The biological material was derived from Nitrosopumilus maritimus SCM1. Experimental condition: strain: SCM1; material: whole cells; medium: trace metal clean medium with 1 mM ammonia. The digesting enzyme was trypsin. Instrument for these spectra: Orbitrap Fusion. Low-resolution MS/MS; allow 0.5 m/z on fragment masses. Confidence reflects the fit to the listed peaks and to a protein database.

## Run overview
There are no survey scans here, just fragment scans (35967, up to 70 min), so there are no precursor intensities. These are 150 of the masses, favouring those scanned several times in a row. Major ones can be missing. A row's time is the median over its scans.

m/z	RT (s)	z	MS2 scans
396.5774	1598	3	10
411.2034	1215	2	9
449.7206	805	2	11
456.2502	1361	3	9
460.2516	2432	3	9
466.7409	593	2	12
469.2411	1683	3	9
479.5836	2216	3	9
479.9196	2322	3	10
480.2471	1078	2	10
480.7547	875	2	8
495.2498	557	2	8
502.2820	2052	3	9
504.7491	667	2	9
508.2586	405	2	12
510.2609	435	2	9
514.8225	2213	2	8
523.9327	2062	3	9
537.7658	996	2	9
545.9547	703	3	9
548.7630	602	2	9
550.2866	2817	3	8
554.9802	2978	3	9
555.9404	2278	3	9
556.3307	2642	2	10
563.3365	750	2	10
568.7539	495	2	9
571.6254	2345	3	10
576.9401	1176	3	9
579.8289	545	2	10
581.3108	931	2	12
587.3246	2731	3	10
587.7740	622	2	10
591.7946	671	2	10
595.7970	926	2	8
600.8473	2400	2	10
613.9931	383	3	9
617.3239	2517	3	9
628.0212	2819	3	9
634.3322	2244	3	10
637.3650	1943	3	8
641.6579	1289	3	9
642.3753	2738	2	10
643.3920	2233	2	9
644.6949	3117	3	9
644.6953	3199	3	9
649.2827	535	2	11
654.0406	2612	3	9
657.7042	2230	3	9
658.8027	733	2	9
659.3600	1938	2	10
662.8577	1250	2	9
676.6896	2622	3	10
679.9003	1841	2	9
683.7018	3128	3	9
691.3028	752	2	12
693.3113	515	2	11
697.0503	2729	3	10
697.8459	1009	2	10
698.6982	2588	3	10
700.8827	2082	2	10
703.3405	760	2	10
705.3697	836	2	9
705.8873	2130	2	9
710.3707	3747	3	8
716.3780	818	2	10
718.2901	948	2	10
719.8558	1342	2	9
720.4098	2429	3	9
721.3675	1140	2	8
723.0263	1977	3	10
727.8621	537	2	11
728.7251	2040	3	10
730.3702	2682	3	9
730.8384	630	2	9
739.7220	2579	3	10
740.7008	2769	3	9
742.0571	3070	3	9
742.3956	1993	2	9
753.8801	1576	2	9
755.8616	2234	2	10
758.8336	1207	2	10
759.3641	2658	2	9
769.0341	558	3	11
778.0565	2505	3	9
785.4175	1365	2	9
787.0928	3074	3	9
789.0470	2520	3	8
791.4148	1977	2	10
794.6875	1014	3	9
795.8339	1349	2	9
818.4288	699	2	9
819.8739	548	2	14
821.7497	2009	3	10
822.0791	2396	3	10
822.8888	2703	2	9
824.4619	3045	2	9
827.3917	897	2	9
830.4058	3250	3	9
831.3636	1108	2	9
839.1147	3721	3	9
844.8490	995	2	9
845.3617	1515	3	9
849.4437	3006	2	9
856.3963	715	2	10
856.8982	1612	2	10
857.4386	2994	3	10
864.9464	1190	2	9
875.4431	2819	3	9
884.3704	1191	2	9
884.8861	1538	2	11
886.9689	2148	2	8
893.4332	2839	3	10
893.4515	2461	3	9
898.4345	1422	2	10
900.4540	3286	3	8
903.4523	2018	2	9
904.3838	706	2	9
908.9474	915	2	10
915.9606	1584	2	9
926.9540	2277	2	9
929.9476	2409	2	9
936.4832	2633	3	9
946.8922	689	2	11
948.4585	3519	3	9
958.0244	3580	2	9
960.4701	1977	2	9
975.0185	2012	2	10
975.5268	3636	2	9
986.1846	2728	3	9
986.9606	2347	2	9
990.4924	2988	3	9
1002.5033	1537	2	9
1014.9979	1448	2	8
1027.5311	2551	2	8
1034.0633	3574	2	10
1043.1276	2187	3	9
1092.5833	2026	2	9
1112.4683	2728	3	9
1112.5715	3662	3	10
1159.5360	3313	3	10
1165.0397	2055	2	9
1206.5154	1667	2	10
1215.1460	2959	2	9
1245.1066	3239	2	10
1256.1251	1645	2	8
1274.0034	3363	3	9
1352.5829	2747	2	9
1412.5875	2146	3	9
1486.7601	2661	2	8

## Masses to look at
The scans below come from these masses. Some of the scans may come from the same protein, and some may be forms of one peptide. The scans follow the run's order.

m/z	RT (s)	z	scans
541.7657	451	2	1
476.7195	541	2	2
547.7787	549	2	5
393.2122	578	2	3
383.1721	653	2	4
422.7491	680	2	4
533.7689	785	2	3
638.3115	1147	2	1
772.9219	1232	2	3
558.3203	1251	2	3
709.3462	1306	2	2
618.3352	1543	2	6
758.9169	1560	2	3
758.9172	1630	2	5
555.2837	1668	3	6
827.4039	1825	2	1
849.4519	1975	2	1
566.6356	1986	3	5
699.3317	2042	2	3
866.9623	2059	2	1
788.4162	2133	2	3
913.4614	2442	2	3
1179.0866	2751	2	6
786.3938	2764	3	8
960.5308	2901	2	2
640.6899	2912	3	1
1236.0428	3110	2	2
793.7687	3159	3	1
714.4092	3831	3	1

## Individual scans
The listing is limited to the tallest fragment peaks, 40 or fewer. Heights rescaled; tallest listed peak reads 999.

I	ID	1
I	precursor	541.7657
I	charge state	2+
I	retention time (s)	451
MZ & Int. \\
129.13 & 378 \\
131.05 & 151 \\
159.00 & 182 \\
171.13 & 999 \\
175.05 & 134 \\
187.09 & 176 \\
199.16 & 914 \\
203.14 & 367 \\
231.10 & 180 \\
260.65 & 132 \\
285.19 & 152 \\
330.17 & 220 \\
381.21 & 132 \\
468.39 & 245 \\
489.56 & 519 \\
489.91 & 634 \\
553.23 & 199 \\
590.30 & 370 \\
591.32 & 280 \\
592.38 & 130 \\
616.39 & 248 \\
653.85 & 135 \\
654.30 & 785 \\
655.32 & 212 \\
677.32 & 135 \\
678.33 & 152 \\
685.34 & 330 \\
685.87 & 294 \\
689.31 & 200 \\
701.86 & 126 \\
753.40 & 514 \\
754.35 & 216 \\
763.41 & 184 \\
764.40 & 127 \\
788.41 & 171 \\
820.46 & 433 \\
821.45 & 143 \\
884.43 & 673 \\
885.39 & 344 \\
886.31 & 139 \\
Peptide candidates:
* VVMVTGDM[+15.9949]SK, 99%
Source protein: Response regulator receiver protein (Nmar_0465, A9A175)
Annotation: a2 (171.13); b2 (199.16); y6 (654.30); y8 (884.43); y7 (753.40); y1-H2O (129.13); y8 13C (885.39); b3 (330.17); y7 13C (754.35); y6 13C (655.32); y5 (553.23); y3 (381.21)

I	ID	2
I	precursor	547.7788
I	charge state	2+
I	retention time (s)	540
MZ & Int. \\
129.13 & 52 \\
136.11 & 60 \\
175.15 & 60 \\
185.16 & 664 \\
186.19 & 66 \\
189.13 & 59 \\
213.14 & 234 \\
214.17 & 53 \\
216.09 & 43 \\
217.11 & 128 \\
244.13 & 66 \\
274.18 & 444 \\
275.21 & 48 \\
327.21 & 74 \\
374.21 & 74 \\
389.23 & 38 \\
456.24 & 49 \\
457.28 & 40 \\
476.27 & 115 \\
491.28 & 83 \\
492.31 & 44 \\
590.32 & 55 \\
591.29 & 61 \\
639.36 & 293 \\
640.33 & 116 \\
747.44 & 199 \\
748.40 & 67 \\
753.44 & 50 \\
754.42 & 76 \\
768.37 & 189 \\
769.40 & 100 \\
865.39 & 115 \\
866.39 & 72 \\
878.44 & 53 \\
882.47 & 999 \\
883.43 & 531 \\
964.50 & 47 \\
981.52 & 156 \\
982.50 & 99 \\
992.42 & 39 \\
Peptide candidates:
* IVNEYSDVR, 99%
Source protein: IMP biosynthesis enzyme PurP domain protein (Nmar_0770, A9A5F5)
Annotation: y7 (882.47); a2 (185.16); y7 13C (883.43); y2 (274.18); y5 (639.36); b2 (213.14); y6 (768.37); y8 (981.52); y5 13C (640.33); y4 (476.27); y7-NH3 (865.39); y6 13C (769.40); y8 13C (982.50); y8++ (491.28); b3 (327.21); y7-NH3 13C (866.39); a5 (591.29); y1 (175.15); imm(Y) (136.11); b4 (456.24); y8-NH3 (964.50); y3 (389.23)

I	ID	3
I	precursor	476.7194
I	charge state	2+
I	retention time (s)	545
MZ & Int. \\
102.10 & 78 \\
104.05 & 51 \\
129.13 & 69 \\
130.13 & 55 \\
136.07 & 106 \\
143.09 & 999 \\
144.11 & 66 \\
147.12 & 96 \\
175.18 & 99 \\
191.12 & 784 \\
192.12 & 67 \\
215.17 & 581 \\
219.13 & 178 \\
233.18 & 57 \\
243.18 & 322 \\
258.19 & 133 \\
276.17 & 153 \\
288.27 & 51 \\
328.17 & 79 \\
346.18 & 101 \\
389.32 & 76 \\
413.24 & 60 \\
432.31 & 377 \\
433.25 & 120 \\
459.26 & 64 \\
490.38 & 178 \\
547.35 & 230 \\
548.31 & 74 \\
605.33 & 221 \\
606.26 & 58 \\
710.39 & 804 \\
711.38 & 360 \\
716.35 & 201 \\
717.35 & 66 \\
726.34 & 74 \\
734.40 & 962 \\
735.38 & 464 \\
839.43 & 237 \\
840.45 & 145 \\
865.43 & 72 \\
Peptide candidates:
* SMEDTLEK, 99%
Source protein: Response regulator receiver protein (Nmar_0465, A9A175)
Annotation: y6 (734.40); a2 (191.12); y6 13C (735.38); y5 (605.33); y6-H2O (716.35); b2 (219.13); y4 (490.38); y2 (276.17); y2-H2O (258.19); y1 (147.12); y3 (389.32); y7 (865.43); y1-H2O (129.13); y5 13C (606.26); imm(M) (104.05)

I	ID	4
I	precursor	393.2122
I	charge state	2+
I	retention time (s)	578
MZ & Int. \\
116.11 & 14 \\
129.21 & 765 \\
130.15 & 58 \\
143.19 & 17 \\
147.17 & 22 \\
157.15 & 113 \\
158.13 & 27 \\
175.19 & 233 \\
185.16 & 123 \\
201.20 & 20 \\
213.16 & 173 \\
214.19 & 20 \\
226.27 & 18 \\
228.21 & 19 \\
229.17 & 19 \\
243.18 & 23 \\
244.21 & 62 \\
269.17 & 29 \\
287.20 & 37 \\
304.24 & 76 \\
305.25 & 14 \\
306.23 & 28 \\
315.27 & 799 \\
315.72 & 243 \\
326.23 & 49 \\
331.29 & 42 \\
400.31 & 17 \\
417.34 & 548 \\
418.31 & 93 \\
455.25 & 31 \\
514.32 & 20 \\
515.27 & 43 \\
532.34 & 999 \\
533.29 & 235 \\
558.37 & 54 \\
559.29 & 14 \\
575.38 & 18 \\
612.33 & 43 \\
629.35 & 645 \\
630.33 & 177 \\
Peptide candidates:
* GVPDIER, 99%
Source protein: Multifunctional fusion protein (rpo1C, A9A460)
Annotation: y4 (532.34); y5++ (315.27); a2 (129.21); y5 (629.35); y3 (417.34); y4 13C (533.29); y1 (175.19); y5 13C (630.33); b2 (157.15); y3 13C (418.31); y2 (304.24); y4-NH3 (515.27); y5-NH3 (612.33); y2-NH3 (287.20); y4-H2O (514.32)

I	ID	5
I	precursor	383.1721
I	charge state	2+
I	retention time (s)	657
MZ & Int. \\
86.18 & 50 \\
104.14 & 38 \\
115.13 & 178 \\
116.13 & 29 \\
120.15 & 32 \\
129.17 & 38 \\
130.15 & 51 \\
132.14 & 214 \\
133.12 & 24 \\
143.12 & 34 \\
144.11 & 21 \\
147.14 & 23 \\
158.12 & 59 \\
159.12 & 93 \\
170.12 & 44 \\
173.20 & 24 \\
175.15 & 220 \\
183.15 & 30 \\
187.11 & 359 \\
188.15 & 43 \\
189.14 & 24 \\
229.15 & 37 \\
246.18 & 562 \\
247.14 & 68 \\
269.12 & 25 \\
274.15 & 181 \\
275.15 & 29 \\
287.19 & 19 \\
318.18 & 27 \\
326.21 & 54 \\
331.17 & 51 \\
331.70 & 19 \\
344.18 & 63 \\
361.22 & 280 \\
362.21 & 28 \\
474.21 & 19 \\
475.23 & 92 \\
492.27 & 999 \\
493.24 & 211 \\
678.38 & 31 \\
Peptide candidates:
* SADDTTR, 85%
* other, 15%
Source protein: Transcription factor TFIIB cyclin-related (Nmar_1341, A9A2J8)
Annotation: y4 (492.27); a3 (246.18); a4 (361.22); y1 (175.15); y4 13C (493.24); b3 (274.15); b2 (159.12); y4-NH3 (475.23); y1-NH3 (158.12); y6 (678.38); y4-H2O (474.21)

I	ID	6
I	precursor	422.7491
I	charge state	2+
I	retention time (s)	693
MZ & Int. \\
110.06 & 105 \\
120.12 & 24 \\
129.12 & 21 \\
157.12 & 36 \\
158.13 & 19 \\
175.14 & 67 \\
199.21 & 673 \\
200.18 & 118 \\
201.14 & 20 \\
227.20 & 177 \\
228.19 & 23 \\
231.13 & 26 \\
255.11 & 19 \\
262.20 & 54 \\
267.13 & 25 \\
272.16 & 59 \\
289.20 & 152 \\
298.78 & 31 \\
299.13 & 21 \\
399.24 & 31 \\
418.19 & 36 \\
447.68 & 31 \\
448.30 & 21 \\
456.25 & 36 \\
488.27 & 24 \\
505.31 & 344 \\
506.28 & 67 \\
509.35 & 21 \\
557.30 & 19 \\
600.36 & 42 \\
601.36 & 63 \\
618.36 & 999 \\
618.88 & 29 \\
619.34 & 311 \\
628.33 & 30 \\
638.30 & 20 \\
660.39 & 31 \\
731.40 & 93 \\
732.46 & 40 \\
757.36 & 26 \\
Peptide candidates:
* LILSENR, 99%
Source protein: Multifunctional fusion protein (rpo1C, A9A460)
Annotation: y5 (618.36); a2 (199.21); y4 (505.31); b2 (227.20); y2 (289.20); y6 (731.40); y4 13C (506.28); y1 (175.14); y5-NH3 (601.36); y2-NH3 (272.16); y5-H2O (600.36); y6 13C (732.46); y3 (418.19); y1-H2O (157.12); y4-NH3 (488.27)

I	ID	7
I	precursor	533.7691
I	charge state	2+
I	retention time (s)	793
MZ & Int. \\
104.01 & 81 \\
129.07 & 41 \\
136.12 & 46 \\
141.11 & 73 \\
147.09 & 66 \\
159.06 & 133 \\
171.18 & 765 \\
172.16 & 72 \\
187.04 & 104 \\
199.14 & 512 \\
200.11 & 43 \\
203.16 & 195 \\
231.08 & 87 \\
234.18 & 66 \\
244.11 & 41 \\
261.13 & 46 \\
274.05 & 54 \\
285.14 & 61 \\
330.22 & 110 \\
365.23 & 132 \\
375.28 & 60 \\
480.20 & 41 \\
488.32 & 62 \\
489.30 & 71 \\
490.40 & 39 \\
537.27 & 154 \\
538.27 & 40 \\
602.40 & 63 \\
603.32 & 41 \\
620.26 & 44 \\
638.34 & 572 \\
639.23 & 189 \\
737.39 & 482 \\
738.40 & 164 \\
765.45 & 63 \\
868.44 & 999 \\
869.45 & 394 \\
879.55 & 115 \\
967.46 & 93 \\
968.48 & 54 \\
Compared with scan 1, the neutral mass is about 15.99 Da lighter. Shared peaks include scan 1's b2 and b3. Moved by the same mass: that scan's y3 to 365.23, y5 to 537.27, y6 to 638.34, y7 to 737.39, y8 to 868.44.
Peptide candidates:
* VVMVTGDMSK, 99%
Source protein: Response regulator receiver protein (Nmar_0465, A9A175)
Annotation: y8 (868.44); a2 (171.18); y6 (638.34); b2 (199.14); y7 (737.39); y8 13C (869.45); y6 13C (639.23); y7 13C (738.40); y5 (537.27); y3 (365.23); b3 (330.22); y9 (967.46); imm(M) (104.01); y1 (147.09); y2 (234.18); y9 13C (968.48); y6-H2O (620.26); y1-H2O (129.07); y4 (480.20); y5 13C (538.27)

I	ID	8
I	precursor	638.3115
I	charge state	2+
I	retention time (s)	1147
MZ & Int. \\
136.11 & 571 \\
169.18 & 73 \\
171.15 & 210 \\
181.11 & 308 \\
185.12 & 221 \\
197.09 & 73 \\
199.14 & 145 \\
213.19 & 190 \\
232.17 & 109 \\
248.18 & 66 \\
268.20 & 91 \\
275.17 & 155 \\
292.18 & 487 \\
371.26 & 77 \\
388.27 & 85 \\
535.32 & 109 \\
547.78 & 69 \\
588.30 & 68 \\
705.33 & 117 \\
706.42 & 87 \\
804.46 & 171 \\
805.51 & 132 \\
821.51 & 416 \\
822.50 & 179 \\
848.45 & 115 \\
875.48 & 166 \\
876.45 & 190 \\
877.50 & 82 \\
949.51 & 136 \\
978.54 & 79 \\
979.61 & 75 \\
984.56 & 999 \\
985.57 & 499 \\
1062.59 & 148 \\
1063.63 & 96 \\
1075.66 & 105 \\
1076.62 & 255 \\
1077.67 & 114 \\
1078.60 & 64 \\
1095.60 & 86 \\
Peptide candidates:
* YQYGQTFGVGR, 99%
Source protein: IMP biosynthesis enzyme PurP domain protein (Nmar_0770, A9A5F5)
Annotation: y9 (984.56); y9 13C (985.57); b2 (292.18); y8 (821.51); y8 13C (822.50); y8-NH3 (804.46); b2-NH3 (275.17); y5 (535.32); y2 (232.17); y5++ (268.20); y10-NH3 (1095.60); y4 (388.27); y4-NH3 (371.26); y10-H2O++ (547.78)

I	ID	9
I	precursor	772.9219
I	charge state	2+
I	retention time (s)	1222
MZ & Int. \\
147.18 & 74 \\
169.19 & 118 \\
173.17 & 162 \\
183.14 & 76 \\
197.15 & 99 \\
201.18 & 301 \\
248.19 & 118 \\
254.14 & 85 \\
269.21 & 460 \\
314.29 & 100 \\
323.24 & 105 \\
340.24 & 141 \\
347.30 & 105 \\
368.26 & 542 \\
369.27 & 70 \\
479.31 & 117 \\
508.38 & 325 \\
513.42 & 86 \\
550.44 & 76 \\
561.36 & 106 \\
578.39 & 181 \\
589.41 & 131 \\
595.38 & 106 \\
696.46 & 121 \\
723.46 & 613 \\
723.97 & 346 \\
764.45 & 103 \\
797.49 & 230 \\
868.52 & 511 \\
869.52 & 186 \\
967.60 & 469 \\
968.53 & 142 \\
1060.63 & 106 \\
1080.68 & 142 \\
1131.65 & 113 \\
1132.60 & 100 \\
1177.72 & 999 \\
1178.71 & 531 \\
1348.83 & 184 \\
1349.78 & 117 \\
Peptide candidates:
* VPGNPIVATTSPYTK, 99%
Source protein: IMP biosynthesis enzyme PurP domain protein (Nmar_0770, A9A5F5)
Annotation: y11 (1177.72); y14++ (723.46); b4 (368.26); y11 13C (1178.71); y8 (868.52); y9 (967.60); y4 (508.38); y7 (797.49); y8 13C (869.52); y13 (1348.83); b6 (578.39); y9 13C (968.53); y10 (1080.68); a4 (340.24); y11++ (589.41); y6 (696.46); y2 (248.19); a2 (169.19); y13 13C (1349.78); b6-NH3 (561.36); y5 (595.38); b2 (197.15); b3 (254.14); a6 (550.44); y1 (147.18); b4 13C (369.27)

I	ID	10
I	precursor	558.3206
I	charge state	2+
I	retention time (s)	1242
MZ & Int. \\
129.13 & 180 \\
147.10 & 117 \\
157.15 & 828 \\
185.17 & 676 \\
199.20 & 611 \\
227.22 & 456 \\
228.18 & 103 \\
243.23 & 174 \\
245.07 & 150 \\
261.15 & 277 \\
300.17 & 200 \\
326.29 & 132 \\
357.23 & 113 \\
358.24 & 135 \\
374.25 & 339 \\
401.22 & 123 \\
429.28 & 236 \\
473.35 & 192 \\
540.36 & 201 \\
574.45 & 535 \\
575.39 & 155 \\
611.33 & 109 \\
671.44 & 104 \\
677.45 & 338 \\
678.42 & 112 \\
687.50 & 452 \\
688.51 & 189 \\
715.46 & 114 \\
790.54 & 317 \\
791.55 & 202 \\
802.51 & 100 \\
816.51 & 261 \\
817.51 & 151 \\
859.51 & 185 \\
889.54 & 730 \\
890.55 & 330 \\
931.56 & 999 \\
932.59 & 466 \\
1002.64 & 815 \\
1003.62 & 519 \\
Peptide candidates:
* IADEITVLNK, 99%
Source protein: IMP biosynthesis enzyme PurP domain protein (Nmar_0770, A9A5F5)
Annotation: y8 (931.56); a2 (157.15); y9 (1002.64); b2 (185.17); y5 (574.45); y9 13C (1003.62); y8 13C (932.59); y6 (687.50); y3 (374.25); y2 (261.15); y7 (816.51); b4 (429.28); b3 (300.17); y4 (473.35); y6 13C (688.51); y1-H2O (129.13); y2-H2O (243.23); y5 13C (575.39); y7 13C (817.51); a4 (401.22); y1 (147.10); y3-NH3 (357.23)

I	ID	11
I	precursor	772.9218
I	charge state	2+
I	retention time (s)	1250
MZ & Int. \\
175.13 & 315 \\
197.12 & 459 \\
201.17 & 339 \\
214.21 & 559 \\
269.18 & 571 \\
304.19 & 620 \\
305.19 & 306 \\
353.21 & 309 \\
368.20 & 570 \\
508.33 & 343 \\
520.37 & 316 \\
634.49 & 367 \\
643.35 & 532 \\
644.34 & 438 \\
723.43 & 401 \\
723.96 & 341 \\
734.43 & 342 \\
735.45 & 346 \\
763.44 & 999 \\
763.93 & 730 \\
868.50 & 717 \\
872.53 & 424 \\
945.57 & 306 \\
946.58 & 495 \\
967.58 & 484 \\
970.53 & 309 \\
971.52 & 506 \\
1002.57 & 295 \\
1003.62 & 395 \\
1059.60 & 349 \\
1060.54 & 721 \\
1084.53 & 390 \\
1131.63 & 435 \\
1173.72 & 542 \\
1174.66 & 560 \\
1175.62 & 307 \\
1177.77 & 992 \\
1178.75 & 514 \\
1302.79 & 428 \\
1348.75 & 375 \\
The same precursor as scan 9 and at about the same time. The peaks in common include scan 9's b2, b4, y4, y8, y9, y11, y13 and y14++.
Peptide candidates:
* VPGNPIVATTSPYTK, 90%
Source protein: IMP biosynthesis enzyme PurP domain protein (Nmar_0770, A9A5F5)
Annotation: y11 (1177.77); p-H2O++ (763.93); y8 (868.50); b4 (368.20); y11 13C (1178.75); y9 (967.58); b2 (197.12); y14++ (723.43); y13 (1348.75); y4 (508.33)

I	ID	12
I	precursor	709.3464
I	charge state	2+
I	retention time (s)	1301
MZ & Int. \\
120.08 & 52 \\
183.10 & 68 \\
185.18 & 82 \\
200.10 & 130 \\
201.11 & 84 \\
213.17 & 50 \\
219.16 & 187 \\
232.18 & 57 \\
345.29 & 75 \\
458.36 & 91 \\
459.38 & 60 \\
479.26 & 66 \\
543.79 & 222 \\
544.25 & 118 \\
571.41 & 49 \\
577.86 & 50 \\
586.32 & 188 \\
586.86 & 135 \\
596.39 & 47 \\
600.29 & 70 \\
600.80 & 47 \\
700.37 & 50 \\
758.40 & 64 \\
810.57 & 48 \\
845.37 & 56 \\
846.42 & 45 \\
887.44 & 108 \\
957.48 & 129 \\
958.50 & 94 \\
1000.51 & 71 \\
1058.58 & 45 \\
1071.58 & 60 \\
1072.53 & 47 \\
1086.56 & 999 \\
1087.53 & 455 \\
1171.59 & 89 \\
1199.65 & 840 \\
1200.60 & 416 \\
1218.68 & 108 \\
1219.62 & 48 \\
Peptide candidates:
* AQEEDRLDEIVT, 99%
Source protein: IMP biosynthesis enzyme PurP domain protein (Nmar_0770, A9A5F5)
Annotation: b9 (1086.56); b10 (1199.65); b9 13C (1087.53); b10 13C (1200.60); b9++ (543.79); y2 (219.16); b2 (200.10); b8 (957.48); y10 (1218.68); b8 13C (958.50); b4 (458.36); a10 (1171.59); b2-NH3 (183.10); b8++ (479.26); y9-H2O (1071.58); y1 (120.08); p-H2O++ (700.37); y10 13C (1219.62); a9 (1058.58)

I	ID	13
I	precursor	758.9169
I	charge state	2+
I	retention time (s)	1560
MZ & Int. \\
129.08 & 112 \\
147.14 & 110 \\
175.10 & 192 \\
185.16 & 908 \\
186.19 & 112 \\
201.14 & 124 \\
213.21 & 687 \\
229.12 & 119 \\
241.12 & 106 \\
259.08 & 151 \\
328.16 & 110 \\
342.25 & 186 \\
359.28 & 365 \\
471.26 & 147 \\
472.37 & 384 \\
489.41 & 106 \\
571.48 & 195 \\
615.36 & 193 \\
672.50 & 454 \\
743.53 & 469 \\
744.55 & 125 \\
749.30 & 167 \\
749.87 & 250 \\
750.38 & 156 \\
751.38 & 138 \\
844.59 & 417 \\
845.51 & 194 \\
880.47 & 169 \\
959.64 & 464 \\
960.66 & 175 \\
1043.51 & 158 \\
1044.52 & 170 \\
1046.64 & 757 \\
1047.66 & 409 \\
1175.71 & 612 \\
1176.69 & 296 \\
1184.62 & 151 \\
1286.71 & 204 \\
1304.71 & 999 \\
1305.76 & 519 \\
Peptide candidates:
* LVEESDTATVIAIR, 99%
Source protein: Multifunctional fusion protein (rpo1C, A9A460)
Annotation: y12 (1304.71); a2 (185.16); y10 (1046.64); b2 (213.21); y11 (1175.71); y12 13C (1305.76); y7 (743.53); y9 (959.64); y6 (672.50); y8 (844.59); y10 13C (1047.66); y4 (472.37); y3 (359.28); y11 13C (1176.69); p-H2O++ (749.87); y12-H2O (1286.71); y5 (571.48); y1 (175.10); b3 (342.25); y9 13C (960.66); b4 (471.26); y7 13C (744.55)

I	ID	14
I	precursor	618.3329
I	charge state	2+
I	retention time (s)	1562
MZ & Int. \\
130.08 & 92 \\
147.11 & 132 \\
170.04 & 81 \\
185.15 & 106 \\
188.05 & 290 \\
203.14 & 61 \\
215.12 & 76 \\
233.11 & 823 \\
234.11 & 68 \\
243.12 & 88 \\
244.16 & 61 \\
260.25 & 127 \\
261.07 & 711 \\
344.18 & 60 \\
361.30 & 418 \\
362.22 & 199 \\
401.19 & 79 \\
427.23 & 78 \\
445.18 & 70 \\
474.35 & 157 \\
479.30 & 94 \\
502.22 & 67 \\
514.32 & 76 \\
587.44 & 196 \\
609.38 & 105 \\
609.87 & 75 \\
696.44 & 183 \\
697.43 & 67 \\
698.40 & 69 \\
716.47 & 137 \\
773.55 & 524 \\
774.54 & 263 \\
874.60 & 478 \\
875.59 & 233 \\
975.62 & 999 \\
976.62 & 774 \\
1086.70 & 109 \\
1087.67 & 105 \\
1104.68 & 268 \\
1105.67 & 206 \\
Peptide candidates:
* METTGELITLK, 99%
Source protein: Multifunctional fusion protein (rpo1C, A9A460)
Annotation: y9 (975.62); a2 (233.11); y9 13C (976.62); b2 (261.07); y7 (773.55); y8 (874.60); y3 (361.30); y10 (1104.68); y7 13C (774.54); y8 13C (875.59); y10 13C (1105.67); b3 (362.22); y5 (587.44); y4 (474.35); y6 (716.47); y1 (147.11); y2 (260.25); y10-H2O (1086.70); p-H2O++ (609.38); y9-H2O++ (479.30); y1-NH3 (130.08); b2-H2O (243.12); b4-H2O (445.18); y6-H2O (698.40); b5-H2O (502.22); b3-H2O (344.18)

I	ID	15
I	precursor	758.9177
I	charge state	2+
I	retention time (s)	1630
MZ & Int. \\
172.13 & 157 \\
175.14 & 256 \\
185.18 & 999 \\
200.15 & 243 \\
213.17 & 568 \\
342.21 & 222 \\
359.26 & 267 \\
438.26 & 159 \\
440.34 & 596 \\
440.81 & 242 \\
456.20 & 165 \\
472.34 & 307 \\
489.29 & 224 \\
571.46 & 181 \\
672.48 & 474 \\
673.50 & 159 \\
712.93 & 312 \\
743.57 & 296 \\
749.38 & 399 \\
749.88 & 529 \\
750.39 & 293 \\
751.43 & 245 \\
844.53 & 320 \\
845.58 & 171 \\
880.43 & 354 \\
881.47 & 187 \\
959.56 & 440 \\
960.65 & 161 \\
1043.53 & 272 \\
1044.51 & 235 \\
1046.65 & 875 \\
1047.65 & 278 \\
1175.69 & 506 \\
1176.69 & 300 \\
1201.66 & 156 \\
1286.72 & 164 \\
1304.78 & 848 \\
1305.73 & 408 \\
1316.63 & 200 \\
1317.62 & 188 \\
The same precursor as scan 13. Recurring here: that scan's y5, y6, y7, y8, y9, y10, y11 and y12.
Peptide candidates:
* LVEESDTATVIAIR, 99%
Source protein: Multifunctional fusion protein (rpo1C, A9A460)
Annotation: a2 (185.18); y10 (1046.65); y12 (1304.78); b2 (213.17); p-H2O++ (749.88); y11 (1175.69); y6 (672.48); y9 (959.56); y12 13C (1305.73); y8 (844.53); y4 (472.34); y11 13C (1176.69); y7 (743.57); y10 13C (1047.65); y3 (359.26); y1 (175.14); b3 (342.21); y5 (571.46); y8 13C (845.58); y12-H2O (1286.72); y9 13C (960.65); y6 13C (673.50); a12 (1201.66)

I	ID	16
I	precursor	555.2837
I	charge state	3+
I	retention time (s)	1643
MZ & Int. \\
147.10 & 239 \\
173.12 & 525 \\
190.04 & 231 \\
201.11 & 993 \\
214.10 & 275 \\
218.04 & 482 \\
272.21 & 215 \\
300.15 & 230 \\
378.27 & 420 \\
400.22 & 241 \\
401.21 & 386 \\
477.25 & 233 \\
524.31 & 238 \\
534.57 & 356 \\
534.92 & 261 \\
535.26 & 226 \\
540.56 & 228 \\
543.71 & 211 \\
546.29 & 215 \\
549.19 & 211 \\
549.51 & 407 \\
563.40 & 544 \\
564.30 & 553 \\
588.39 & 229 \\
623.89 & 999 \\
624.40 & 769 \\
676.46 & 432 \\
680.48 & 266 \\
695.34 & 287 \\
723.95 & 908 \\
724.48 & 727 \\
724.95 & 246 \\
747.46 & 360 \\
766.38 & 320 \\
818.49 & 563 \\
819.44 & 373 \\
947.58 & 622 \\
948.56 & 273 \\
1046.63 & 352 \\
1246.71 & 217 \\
Peptide candidates:
* GC[+57.0215]SIAEVEAALSSNKK, 99%
Source protein: Multifunctional fusion protein (rpo1C, A9A460)
Annotation: y12++ (623.89); y14++ (723.95); y9 (947.58); y8 (818.49); y5 (563.40); b2 (218.04); y6 (676.46); p-H2O+++ (549.51); y8 13C (819.44); y7 (747.46); y10 (1046.63); b14++ (695.34); y9 13C (948.56); y13++ (680.48); b4-H2O (400.22); y1 (147.10); a2 (190.04); y11++ (588.39); y12 (1246.71); y5-NH3 (546.29)

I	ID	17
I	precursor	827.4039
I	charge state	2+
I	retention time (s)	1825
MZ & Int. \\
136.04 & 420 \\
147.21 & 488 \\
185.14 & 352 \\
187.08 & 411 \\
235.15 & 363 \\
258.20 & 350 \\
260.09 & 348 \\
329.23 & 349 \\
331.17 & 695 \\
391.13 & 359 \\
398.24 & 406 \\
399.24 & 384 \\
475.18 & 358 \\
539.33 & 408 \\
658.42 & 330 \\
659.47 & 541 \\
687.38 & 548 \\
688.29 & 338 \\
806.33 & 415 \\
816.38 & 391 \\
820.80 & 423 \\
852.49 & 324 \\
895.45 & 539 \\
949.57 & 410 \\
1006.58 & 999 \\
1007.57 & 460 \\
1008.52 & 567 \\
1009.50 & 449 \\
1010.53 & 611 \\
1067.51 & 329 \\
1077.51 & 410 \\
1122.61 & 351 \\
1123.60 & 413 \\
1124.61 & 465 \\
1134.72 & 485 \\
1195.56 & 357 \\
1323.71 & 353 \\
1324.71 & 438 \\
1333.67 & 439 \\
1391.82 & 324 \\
Peptide candidates:
* MMQEQGFDVSAVAIK, 99%
Source protein: tRNA (5-methylaminomethyl-2-thiouridylate)-methyltransferase (Nmar_1725, A9A2U4)
Annotation: y10 (1006.58); y3 (331.17); y7 (687.38); y1 (147.21); y11 (1134.72); y10 13C (1007.57); y9 (949.57); a2 (235.15); b3 (391.13); b12 (1323.71); y2 (260.09); y13 (1391.82); b7 (852.49)

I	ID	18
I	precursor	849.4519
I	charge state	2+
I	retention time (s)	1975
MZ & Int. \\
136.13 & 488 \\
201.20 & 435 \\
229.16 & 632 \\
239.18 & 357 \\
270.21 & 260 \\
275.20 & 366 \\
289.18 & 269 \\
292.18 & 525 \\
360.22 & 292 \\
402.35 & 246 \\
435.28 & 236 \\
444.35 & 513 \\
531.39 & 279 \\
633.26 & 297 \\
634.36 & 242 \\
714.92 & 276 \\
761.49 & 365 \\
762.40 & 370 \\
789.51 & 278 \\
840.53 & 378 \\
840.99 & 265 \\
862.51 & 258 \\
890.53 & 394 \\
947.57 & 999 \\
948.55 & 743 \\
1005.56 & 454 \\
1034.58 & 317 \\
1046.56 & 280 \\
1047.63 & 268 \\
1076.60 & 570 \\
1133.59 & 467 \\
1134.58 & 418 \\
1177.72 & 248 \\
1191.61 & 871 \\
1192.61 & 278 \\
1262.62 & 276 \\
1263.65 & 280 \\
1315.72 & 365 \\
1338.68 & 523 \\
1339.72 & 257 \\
Peptide candidates:
* IGVLGSHSALEIMDGAK, 90%
Source protein: IMP biosynthesis enzyme PurP domain protein (Nmar_0770, A9A5F5)
Annotation: y9 (947.57); y9 13C (948.55); p-H2O++ (840.53); y3 (275.20); y13 (1315.72); y10 (1034.58); b11-H2O (1046.56); y14++ (714.92); b3 (270.21); b12 (1177.72)

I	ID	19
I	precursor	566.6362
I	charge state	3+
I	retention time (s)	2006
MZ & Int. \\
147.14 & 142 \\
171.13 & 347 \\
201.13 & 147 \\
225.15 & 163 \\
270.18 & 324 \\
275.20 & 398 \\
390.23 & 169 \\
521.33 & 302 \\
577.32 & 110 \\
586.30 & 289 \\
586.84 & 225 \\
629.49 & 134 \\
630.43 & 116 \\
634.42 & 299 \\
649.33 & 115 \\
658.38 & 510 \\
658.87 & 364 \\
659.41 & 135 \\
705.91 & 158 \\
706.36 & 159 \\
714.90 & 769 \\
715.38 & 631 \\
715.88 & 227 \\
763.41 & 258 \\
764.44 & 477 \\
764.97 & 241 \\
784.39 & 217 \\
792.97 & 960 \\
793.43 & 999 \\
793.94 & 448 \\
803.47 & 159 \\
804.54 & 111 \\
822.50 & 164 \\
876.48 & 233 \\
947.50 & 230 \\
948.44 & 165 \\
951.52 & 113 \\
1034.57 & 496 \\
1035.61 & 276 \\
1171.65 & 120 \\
The same neutral mass as scan 18, at another charge. Shared peaks include that scan's b3, y3, y9, y10 and y14++.
Peptide candidates:
* IGVLGSHSALEIMDGAK, 99%
Source protein: IMP biosynthesis enzyme PurP domain protein (Nmar_0770, A9A5F5)
Annotation: y16++ (792.97); y14++ (714.90); y13++ (658.38); y10 (1034.57); y15++ (764.44); y3 (275.20); b2 (171.13); b3 (270.18); y5 (521.33); y6 (634.42); y11++ (586.30); y10 13C (1035.61); y7 (763.41); y8 (876.48); y9 (947.50); y16-NH3++ or y16-H2O++ (784.39); y4 (390.23); y9 13C (948.44); b9 (822.50); y14-H2O++ (705.91); y2-NH3 (201.13); y1 (147.14); y11 (1171.65); y13-H2O++ (649.33); y11-H2O++ (577.32)

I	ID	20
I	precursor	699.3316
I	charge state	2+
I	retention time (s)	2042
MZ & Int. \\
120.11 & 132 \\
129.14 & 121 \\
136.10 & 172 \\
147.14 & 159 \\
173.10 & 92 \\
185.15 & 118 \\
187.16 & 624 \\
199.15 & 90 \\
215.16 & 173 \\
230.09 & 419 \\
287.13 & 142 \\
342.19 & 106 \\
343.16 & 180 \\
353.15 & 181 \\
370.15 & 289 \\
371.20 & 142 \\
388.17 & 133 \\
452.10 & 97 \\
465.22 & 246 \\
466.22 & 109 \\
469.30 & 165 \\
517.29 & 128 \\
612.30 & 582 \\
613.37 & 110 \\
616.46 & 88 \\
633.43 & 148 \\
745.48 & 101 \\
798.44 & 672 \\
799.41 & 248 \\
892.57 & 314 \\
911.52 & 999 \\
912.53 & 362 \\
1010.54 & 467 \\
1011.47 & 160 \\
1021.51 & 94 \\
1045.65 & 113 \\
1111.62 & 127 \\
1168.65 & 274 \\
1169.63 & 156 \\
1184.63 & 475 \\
Peptide candidates:
* NDGTVLWFC[+57.0215]SAK, 99%
Source protein: Large ribosomal subunit protein eL24 (rpl24e, A9A2Z5)
Annotation: y7 (911.52); y6 (798.44); y5 (612.30); y8 (1010.54); b2 (230.09); y7 13C (912.53); b4-H2O (370.15); y10 (1168.65); y6 13C (799.41); y4 (465.22); b5-H2O (469.30); y8 13C (1011.47); y1 (147.14); y10 13C (1169.63); y11-H2O++ (633.43); b3 (287.13); b4 (388.17); imm(F) (120.11); y9 (1111.62); y1-H2O (129.14); y5 13C (613.37)

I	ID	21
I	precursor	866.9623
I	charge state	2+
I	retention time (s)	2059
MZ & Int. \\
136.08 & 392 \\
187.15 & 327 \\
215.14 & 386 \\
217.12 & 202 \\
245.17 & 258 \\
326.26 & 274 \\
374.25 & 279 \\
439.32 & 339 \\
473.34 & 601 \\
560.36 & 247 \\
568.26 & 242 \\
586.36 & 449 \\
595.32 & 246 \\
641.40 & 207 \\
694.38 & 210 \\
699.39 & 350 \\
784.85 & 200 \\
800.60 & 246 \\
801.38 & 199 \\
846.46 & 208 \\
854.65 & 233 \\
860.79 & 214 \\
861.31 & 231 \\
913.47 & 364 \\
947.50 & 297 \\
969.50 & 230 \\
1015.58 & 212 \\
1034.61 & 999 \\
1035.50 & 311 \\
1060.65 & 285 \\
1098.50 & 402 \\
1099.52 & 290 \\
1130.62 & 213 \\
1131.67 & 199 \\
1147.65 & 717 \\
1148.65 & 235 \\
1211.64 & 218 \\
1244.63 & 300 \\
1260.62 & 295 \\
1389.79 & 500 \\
Peptide candidates:
* FPVEIISTGNDSVNLK, 99%
Source protein: 2,5-diamino-6-(ribosylamino)-4(3H)-pyrimidinone 5'-phosphate reductase (Nmar_1612, A9A630)
Annotation: y10 (1034.61); y11 (1147.65); y4 (473.34); y13 (1389.79); b5 (586.36); b6 (699.39); y10 13C (1035.50); y9 (947.50); b12 or y12 (1260.62); y3 (374.25); b3-H2O (326.26); b2 (245.17); y5 (560.36); b5-H2O (568.26); y11 13C (1148.65); y11-NH3 (1130.62); y8 (846.46); a2 (217.12)

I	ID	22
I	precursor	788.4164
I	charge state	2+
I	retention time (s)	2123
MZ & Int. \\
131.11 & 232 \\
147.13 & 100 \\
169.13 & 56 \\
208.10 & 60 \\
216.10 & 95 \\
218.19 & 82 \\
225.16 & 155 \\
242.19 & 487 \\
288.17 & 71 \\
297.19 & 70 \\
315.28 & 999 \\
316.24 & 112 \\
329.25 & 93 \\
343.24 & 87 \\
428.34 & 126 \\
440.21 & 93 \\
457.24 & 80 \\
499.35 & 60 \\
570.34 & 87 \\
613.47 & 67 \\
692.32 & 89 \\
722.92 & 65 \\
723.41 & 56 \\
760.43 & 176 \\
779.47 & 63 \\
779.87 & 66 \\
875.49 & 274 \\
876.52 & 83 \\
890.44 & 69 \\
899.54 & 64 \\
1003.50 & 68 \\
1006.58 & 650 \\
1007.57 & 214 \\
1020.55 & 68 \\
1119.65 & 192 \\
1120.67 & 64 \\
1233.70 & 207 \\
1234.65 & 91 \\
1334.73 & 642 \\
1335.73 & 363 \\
Peptide candidates:
* LQTNLMDFNALPAK, 99%
Source protein: IMP biosynthesis enzyme PurP domain protein (Nmar_0770, A9A5F5)
Annotation: y3 or a3 (315.28); y9 (1006.58); y12 (1334.73); b2 (242.19); y12 13C (1335.73); y8 (875.49); y9 13C (1007.57); y11 (1233.70); y10 (1119.65); y7 (760.43); b2-NH3 (225.16); y4 (428.34); y1 (147.13); b4-NH3 (440.21); y11 13C (1234.65); b3 (343.24); b5 (570.34); y8 13C (876.52); y2 (218.19); b4 (457.24); y3-H2O (297.19); y6 (613.47); y13-H2O++ (722.92); p-H2O++ (779.47); y5 (499.35)

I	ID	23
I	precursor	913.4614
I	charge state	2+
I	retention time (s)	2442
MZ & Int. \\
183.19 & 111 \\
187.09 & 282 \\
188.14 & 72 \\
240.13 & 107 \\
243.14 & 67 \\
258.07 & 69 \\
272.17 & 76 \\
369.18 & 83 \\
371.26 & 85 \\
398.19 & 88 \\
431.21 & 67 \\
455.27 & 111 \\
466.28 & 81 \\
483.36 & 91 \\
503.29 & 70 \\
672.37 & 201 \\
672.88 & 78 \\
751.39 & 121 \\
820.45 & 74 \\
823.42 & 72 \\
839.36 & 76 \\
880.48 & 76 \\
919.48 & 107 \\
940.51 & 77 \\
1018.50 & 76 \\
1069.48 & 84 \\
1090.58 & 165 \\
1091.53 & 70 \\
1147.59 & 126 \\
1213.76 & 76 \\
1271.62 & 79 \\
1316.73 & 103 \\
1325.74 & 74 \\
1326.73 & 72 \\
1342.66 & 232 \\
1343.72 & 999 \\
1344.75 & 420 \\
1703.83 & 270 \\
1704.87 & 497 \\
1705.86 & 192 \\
Peptide candidates:
* NTGPIPVEVVMADVNDR, 90%
* VSALIADSETDYATEIK, 5%
Source protein: Metal cation transporter (Nmar_1662, A9A1P3)
Annotation (top candidate): y12 (1343.72); y12 13C (1344.75); y6-NH3 or y12++ (672.37); y10 (1147.59); a5 (455.27); y8 (919.48); b5 (483.36); b5-NH3 (466.28); y2-H2O (272.17); y9 (1018.50); y12-H2O (1325.74); y7 (820.45); y4 (503.29)

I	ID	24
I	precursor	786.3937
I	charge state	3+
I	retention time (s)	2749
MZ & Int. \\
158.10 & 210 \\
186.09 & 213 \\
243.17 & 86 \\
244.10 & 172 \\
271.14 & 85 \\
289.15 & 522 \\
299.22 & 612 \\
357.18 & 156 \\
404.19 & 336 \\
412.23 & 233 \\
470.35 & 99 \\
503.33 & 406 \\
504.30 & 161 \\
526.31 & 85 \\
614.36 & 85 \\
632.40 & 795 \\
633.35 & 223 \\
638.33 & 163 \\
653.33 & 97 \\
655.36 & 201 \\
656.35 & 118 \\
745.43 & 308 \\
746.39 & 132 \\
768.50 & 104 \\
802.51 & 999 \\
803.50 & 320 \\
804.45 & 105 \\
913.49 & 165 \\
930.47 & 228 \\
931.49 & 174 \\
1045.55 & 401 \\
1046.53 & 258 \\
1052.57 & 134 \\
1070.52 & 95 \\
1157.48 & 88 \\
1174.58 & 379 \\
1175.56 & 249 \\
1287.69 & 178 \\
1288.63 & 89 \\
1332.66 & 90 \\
Peptide candidates:
* NALINELNSTLEDQGLEVDNR, 99%
Source protein: Multifunctional fusion protein (rpo1C, A9A460)
Annotation: y7 (802.51); y5 (632.40); b3 (299.22); y2 (289.15); y4 (503.33); y9 (1045.55); y10 (1174.58); y3 (404.19); y7 13C (803.50); y6 (745.43); y9 13C (1046.53); y10 13C (1175.56); b4 (412.23); y8 (930.47); y5 13C (633.35); b2 (186.09); a2 or y1-NH3 (158.10); b6 (655.36); y11 (1287.69); y8 13C (931.49); y8-NH3 (913.49); b6-NH3 (638.33); y4 13C (504.30); b10-H2O (1052.57); y6 13C (746.39); b7 (768.50); b10 (1070.52); y11 13C (1288.63); a3 or y2-H2O (271.14); y5-H2O (614.36); b5 (526.31)

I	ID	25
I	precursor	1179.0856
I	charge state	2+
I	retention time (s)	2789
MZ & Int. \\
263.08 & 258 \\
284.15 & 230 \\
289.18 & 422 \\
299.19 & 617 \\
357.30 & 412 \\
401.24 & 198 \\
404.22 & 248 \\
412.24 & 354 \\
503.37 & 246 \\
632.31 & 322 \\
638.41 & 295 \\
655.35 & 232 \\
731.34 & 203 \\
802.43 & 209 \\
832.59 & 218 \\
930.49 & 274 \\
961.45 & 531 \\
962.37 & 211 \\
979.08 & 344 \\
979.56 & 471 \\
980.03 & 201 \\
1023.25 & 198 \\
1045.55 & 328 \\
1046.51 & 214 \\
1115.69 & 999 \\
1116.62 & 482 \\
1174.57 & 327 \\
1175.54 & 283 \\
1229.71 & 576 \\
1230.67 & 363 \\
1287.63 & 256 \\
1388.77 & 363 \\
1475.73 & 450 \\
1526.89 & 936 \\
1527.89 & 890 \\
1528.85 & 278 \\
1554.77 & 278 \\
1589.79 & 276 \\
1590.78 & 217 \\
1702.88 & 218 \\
The same neutral mass as scan 24, at another charge. Shared peaks include that scan's y3, y4, y5, y7, y8, y9, y10 and y11.
Peptide candidates:
* NALINELNSTLEDQGLEVDNR, 99%
Source protein: Multifunctional fusion protein (rpo1C, A9A460)
Annotation: b3 (299.19); y13 (1475.73); y2 (289.18); y12 (1388.77); b4 (412.24); y9 (1045.55); y10 (1174.57); y5 (632.31); b6-NH3 (638.41); y10 13C (1175.54); y14 (1589.79); y8 (930.49); y11 (1287.63); y3 (404.22); y4 (503.37); b6 (655.35); y15 (1702.88); y14 13C (1590.78); y9 13C (1046.51); y7 (802.43)

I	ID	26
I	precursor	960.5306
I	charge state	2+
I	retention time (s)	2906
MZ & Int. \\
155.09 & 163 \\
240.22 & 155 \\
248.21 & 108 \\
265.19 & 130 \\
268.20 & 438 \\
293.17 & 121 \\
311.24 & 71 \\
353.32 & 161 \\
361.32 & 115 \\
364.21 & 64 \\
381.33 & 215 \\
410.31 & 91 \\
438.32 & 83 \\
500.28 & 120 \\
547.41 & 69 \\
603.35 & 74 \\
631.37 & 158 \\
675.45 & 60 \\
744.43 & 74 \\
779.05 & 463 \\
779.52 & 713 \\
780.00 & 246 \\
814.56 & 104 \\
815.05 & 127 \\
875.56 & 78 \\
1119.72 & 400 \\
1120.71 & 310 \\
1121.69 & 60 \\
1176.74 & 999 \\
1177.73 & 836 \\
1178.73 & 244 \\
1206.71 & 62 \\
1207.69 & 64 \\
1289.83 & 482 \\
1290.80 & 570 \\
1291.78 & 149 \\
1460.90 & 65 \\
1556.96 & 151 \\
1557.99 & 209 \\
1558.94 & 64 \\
Peptide candidates:
* EYAPGIIGPFSLQSVITK, 99%
Source protein: IMP biosynthesis enzyme PurP domain protein (Nmar_0770, A9A5F5)
Annotation: y11 (1176.74); y11 13C (1177.73); y12 (1289.83); y15++ (779.05); y10 (1119.72); y10 13C (1120.71); b6 (631.37); y15 (1556.96); a2 (265.19); b2 (293.17); b5-H2O (500.28); y3 (361.32); y2 (248.21); y16++ (814.56); y8 (875.56); b7 (744.43); a6 (603.35); y5 (547.41); b14 (1460.90); b3 (364.21); y6 (675.45)

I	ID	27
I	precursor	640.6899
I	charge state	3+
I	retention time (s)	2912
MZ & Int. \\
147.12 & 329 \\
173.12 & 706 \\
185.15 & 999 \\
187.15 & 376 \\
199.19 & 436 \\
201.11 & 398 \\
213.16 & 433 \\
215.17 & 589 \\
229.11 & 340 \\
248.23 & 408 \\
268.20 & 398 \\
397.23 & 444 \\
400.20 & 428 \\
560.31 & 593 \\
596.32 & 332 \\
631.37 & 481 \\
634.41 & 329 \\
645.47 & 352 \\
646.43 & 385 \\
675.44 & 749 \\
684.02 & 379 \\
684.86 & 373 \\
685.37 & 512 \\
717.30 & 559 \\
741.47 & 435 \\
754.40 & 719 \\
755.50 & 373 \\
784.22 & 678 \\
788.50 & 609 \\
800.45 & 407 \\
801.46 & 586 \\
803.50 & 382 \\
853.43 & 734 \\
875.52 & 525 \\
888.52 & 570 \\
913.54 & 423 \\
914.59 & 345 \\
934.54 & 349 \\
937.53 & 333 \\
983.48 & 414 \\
Same neutral mass as scan 26, in a different charge state and at about the same time. Recurring here: that scan's b6, y2, y6 and y8.
Peptide candidates:
* EYAPGIIGPFSLQSVITK, 90%
Source protein: IMP biosynthesis enzyme PurP domain protein (Nmar_0770, A9A5F5)
Annotation: y6 (675.44); y7 (788.50); y10++ (560.31); b8 (801.46); y8 (875.52); b6 (631.37); y2 (248.23); y12++ (645.47); y1 (147.12)

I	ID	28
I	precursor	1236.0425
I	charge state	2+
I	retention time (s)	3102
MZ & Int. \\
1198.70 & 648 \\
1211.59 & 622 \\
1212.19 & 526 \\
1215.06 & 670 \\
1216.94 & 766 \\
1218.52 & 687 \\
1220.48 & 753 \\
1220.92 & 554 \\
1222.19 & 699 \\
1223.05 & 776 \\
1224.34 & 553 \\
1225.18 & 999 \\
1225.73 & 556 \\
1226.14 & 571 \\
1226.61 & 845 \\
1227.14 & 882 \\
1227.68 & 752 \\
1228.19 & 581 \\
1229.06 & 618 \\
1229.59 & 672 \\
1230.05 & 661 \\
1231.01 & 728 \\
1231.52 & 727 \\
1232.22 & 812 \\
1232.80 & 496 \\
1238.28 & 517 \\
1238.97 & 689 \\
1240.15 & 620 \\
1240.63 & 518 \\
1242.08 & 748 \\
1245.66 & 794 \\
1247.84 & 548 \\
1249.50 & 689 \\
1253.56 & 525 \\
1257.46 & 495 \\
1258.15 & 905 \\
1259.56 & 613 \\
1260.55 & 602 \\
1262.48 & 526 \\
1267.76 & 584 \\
Peptide candidates:
* HGIGAGFNPC[+57.0215]IDC[+57.0215]RAM[+15.9949]M[+15.9949]FDAAK, 45%
* other, 55%
Source protein: tRNA (5-methylaminomethyl-2-thiouridylate)-methyltransferase (Nmar_1725, A9A2U4), if the peptide is right
Annotation: p-H2O++ (1227.14)

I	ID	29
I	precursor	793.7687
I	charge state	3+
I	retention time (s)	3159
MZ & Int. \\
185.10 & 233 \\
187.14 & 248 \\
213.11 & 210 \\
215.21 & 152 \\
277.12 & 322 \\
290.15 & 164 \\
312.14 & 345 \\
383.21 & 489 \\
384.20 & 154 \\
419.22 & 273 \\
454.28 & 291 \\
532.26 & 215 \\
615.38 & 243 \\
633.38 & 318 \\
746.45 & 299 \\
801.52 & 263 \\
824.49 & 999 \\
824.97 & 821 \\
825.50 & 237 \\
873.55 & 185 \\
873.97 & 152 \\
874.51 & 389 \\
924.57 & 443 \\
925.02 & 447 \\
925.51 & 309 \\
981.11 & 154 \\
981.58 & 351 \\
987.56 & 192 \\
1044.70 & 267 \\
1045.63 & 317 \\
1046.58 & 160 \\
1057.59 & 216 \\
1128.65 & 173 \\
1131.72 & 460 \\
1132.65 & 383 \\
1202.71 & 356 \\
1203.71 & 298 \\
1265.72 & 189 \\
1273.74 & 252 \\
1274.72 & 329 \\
Peptide candidates:
* AAFEITVPTIAHAALGGEIEQLK, 90%
Source protein: Multifunctional fusion protein (rpo1C, A9A460)
Annotation: y16++ (824.49); y18++ (924.57); b6 or y12++ (633.38); y20++ (1045.63); y21+++ (746.45); b4 (419.22); a8 (801.52); b6-H2O (615.38); y10 (1057.59); b5 (532.26); b20-H2O++ (987.56); y12 (1265.72); y8 (873.55); y11 (1128.65); b3 (290.15); y19++ (981.11); y17++ (873.97)

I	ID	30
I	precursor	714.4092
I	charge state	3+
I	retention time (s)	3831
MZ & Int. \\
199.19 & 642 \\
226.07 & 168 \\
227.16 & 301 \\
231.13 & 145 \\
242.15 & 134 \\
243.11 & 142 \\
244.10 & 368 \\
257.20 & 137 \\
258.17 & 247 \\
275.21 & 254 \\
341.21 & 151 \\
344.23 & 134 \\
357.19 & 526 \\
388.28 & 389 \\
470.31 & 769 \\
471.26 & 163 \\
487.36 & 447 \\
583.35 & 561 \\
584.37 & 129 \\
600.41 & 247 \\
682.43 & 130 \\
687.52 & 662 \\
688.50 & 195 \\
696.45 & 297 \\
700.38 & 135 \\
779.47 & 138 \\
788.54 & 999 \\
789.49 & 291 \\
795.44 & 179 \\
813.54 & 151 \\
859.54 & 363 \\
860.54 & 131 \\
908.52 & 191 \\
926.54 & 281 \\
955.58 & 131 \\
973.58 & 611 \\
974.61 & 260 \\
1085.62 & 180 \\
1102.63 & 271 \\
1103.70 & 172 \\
Peptide candidates:
* IINEIITELENATSIVIQK, 99%
Source protein: Response regulator receiver protein (Nmar_0465, A9A175)
Annotation: y7 (788.54); b4 (470.31); y6 (687.52); a2 (199.19); y9 (973.58); b5 (583.35); y4 (487.36); y3 (388.28); y4++ (244.10); y8 (859.54); b2 (227.16); b6 (696.45); y7 13C (789.49); b8 (926.54); y10 (1102.63); y9 13C (974.61); y2 (275.21); y2-NH3 (258.17); y5 (600.41); y6 13C (688.50); b8-H2O (908.52); y10-NH3 (1085.62); y10 13C (1103.70); b4 13C (471.26); b3 (341.21); b7-H2O (779.47); y2-H2O (257.20); y6++ (344.23); y8 13C (860.54); y9-H2O (955.58); b5 13C (584.37)

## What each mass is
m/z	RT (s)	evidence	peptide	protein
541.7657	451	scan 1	VVMVTGDM[+15.9949]SK	Response regulator receiver protein (A9A175)
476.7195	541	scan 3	SMEDTLEK	Response regulator receiver protein (A9A175)
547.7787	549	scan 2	IVNEYSDVR	IMP biosynthesis enzyme PurP domain protein (A9A5F5)
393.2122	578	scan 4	GVPDIER	rpo1C
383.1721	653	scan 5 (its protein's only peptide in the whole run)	SADDTTR	Transcription factor TFIIB cyclin-related (A9A2J8) (rests on one peptide)
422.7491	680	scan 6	LILSENR	rpo1C
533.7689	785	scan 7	VVMVTGDMSK	Response regulator receiver protein (A9A175)
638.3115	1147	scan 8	YQYGQTFGVGR	IMP biosynthesis enzyme PurP domain protein (A9A5F5)
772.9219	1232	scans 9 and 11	VPGNPIVATTSPYTK	IMP biosynthesis enzyme PurP domain protein (A9A5F5)
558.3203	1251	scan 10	IADEITVLNK	IMP biosynthesis enzyme PurP domain protein (A9A5F5)
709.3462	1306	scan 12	AQEEDRLDEIVT	IMP biosynthesis enzyme PurP domain protein (A9A5F5)
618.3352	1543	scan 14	METTGELITLK	rpo1C
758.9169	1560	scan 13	LVEESDTATVIAIR	rpo1C
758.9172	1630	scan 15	LVEESDTATVIAIR	rpo1C
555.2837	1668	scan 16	GC[+57.0215]SIAEVEAALSSNKK	rpo1C
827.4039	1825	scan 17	MMQEQGFDVSAVAIK	tRNA (5-methylaminomethyl-2-thiouridylate)-methyltransferase (A9A2U4)
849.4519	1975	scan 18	IGVLGSHSALEIMDGAK	IMP biosynthesis enzyme PurP domain protein (A9A5F5)
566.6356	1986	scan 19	IGVLGSHSALEIMDGAK	IMP biosynthesis enzyme PurP domain protein (A9A5F5)
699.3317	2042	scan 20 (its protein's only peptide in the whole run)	NDGTVLWFC[+57.0215]SAK	rpl24e (rests on one peptide)
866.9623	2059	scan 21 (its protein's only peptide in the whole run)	FPVEIISTGNDSVNLK	2,5-diamino-6-(ribosylamino)-4(3H)-pyrimidinone 5'-phosphate reductase (A9A630) (rests on one peptide)
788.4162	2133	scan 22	LQTNLMDFNALPAK	IMP biosynthesis enzyme PurP domain protein (A9A5F5)
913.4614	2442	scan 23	NTGPIPVEVVMADVNDR	Metal cation transporter (A9A1P3)
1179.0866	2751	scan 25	NALINELNSTLEDQGLEVDNR	rpo1C
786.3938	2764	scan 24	NALINELNSTLEDQGLEVDNR	rpo1C
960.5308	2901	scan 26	EYAPGIIGPFSLQSVITK	IMP biosynthesis enzyme PurP domain protein (A9A5F5)
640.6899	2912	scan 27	EYAPGIIGPFSLQSVITK	IMP biosynthesis enzyme PurP domain protein (A9A5F5)
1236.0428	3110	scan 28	HGIGAGFNPC[+57.0215]IDC[+57.0215]RAM[+15.9949]M[+15.9949]FDAAK (only a guess)	tRNA (5-methylaminomethyl-2-thiouridylate)-methyltransferase (A9A2U4), if the peptide is right
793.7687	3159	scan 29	AAFEITVPTIAHAALGGEIEQLK	rpo1C
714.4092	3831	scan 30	IINEIITELENATSIVIQK	Response regulator receiver protein (A9A175)

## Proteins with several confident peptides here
- Scans 1, 3, 7 and 30: 3 peptides of Response regulator receiver protein (Nmar_0465, A9A175). These scans cover residues 77-94 and 109-127 of its 128 residues.
- Scans 2, 8, 9, 10, 11, 12, 18, 19, 22, 26 and 27: 8 peptides of IMP biosynthesis enzyme PurP domain protein (Nmar_0770, A9A5F5). These scans cover residues 10-35, 59-68, 232-245, 288-305, 318-343 and 352-363 of its 363 residues.
- Scans 4, 6, 13, 14, 15, 16, 24, 25 and 29: 7 peptides of Multifunctional fusion protein (rpo1C, A9A460). These scans cover residues 1037-1043, 1048-1063, 1066-1090, 1100-1106, 1158-1178 and 1212-1234 of its 1263 residues.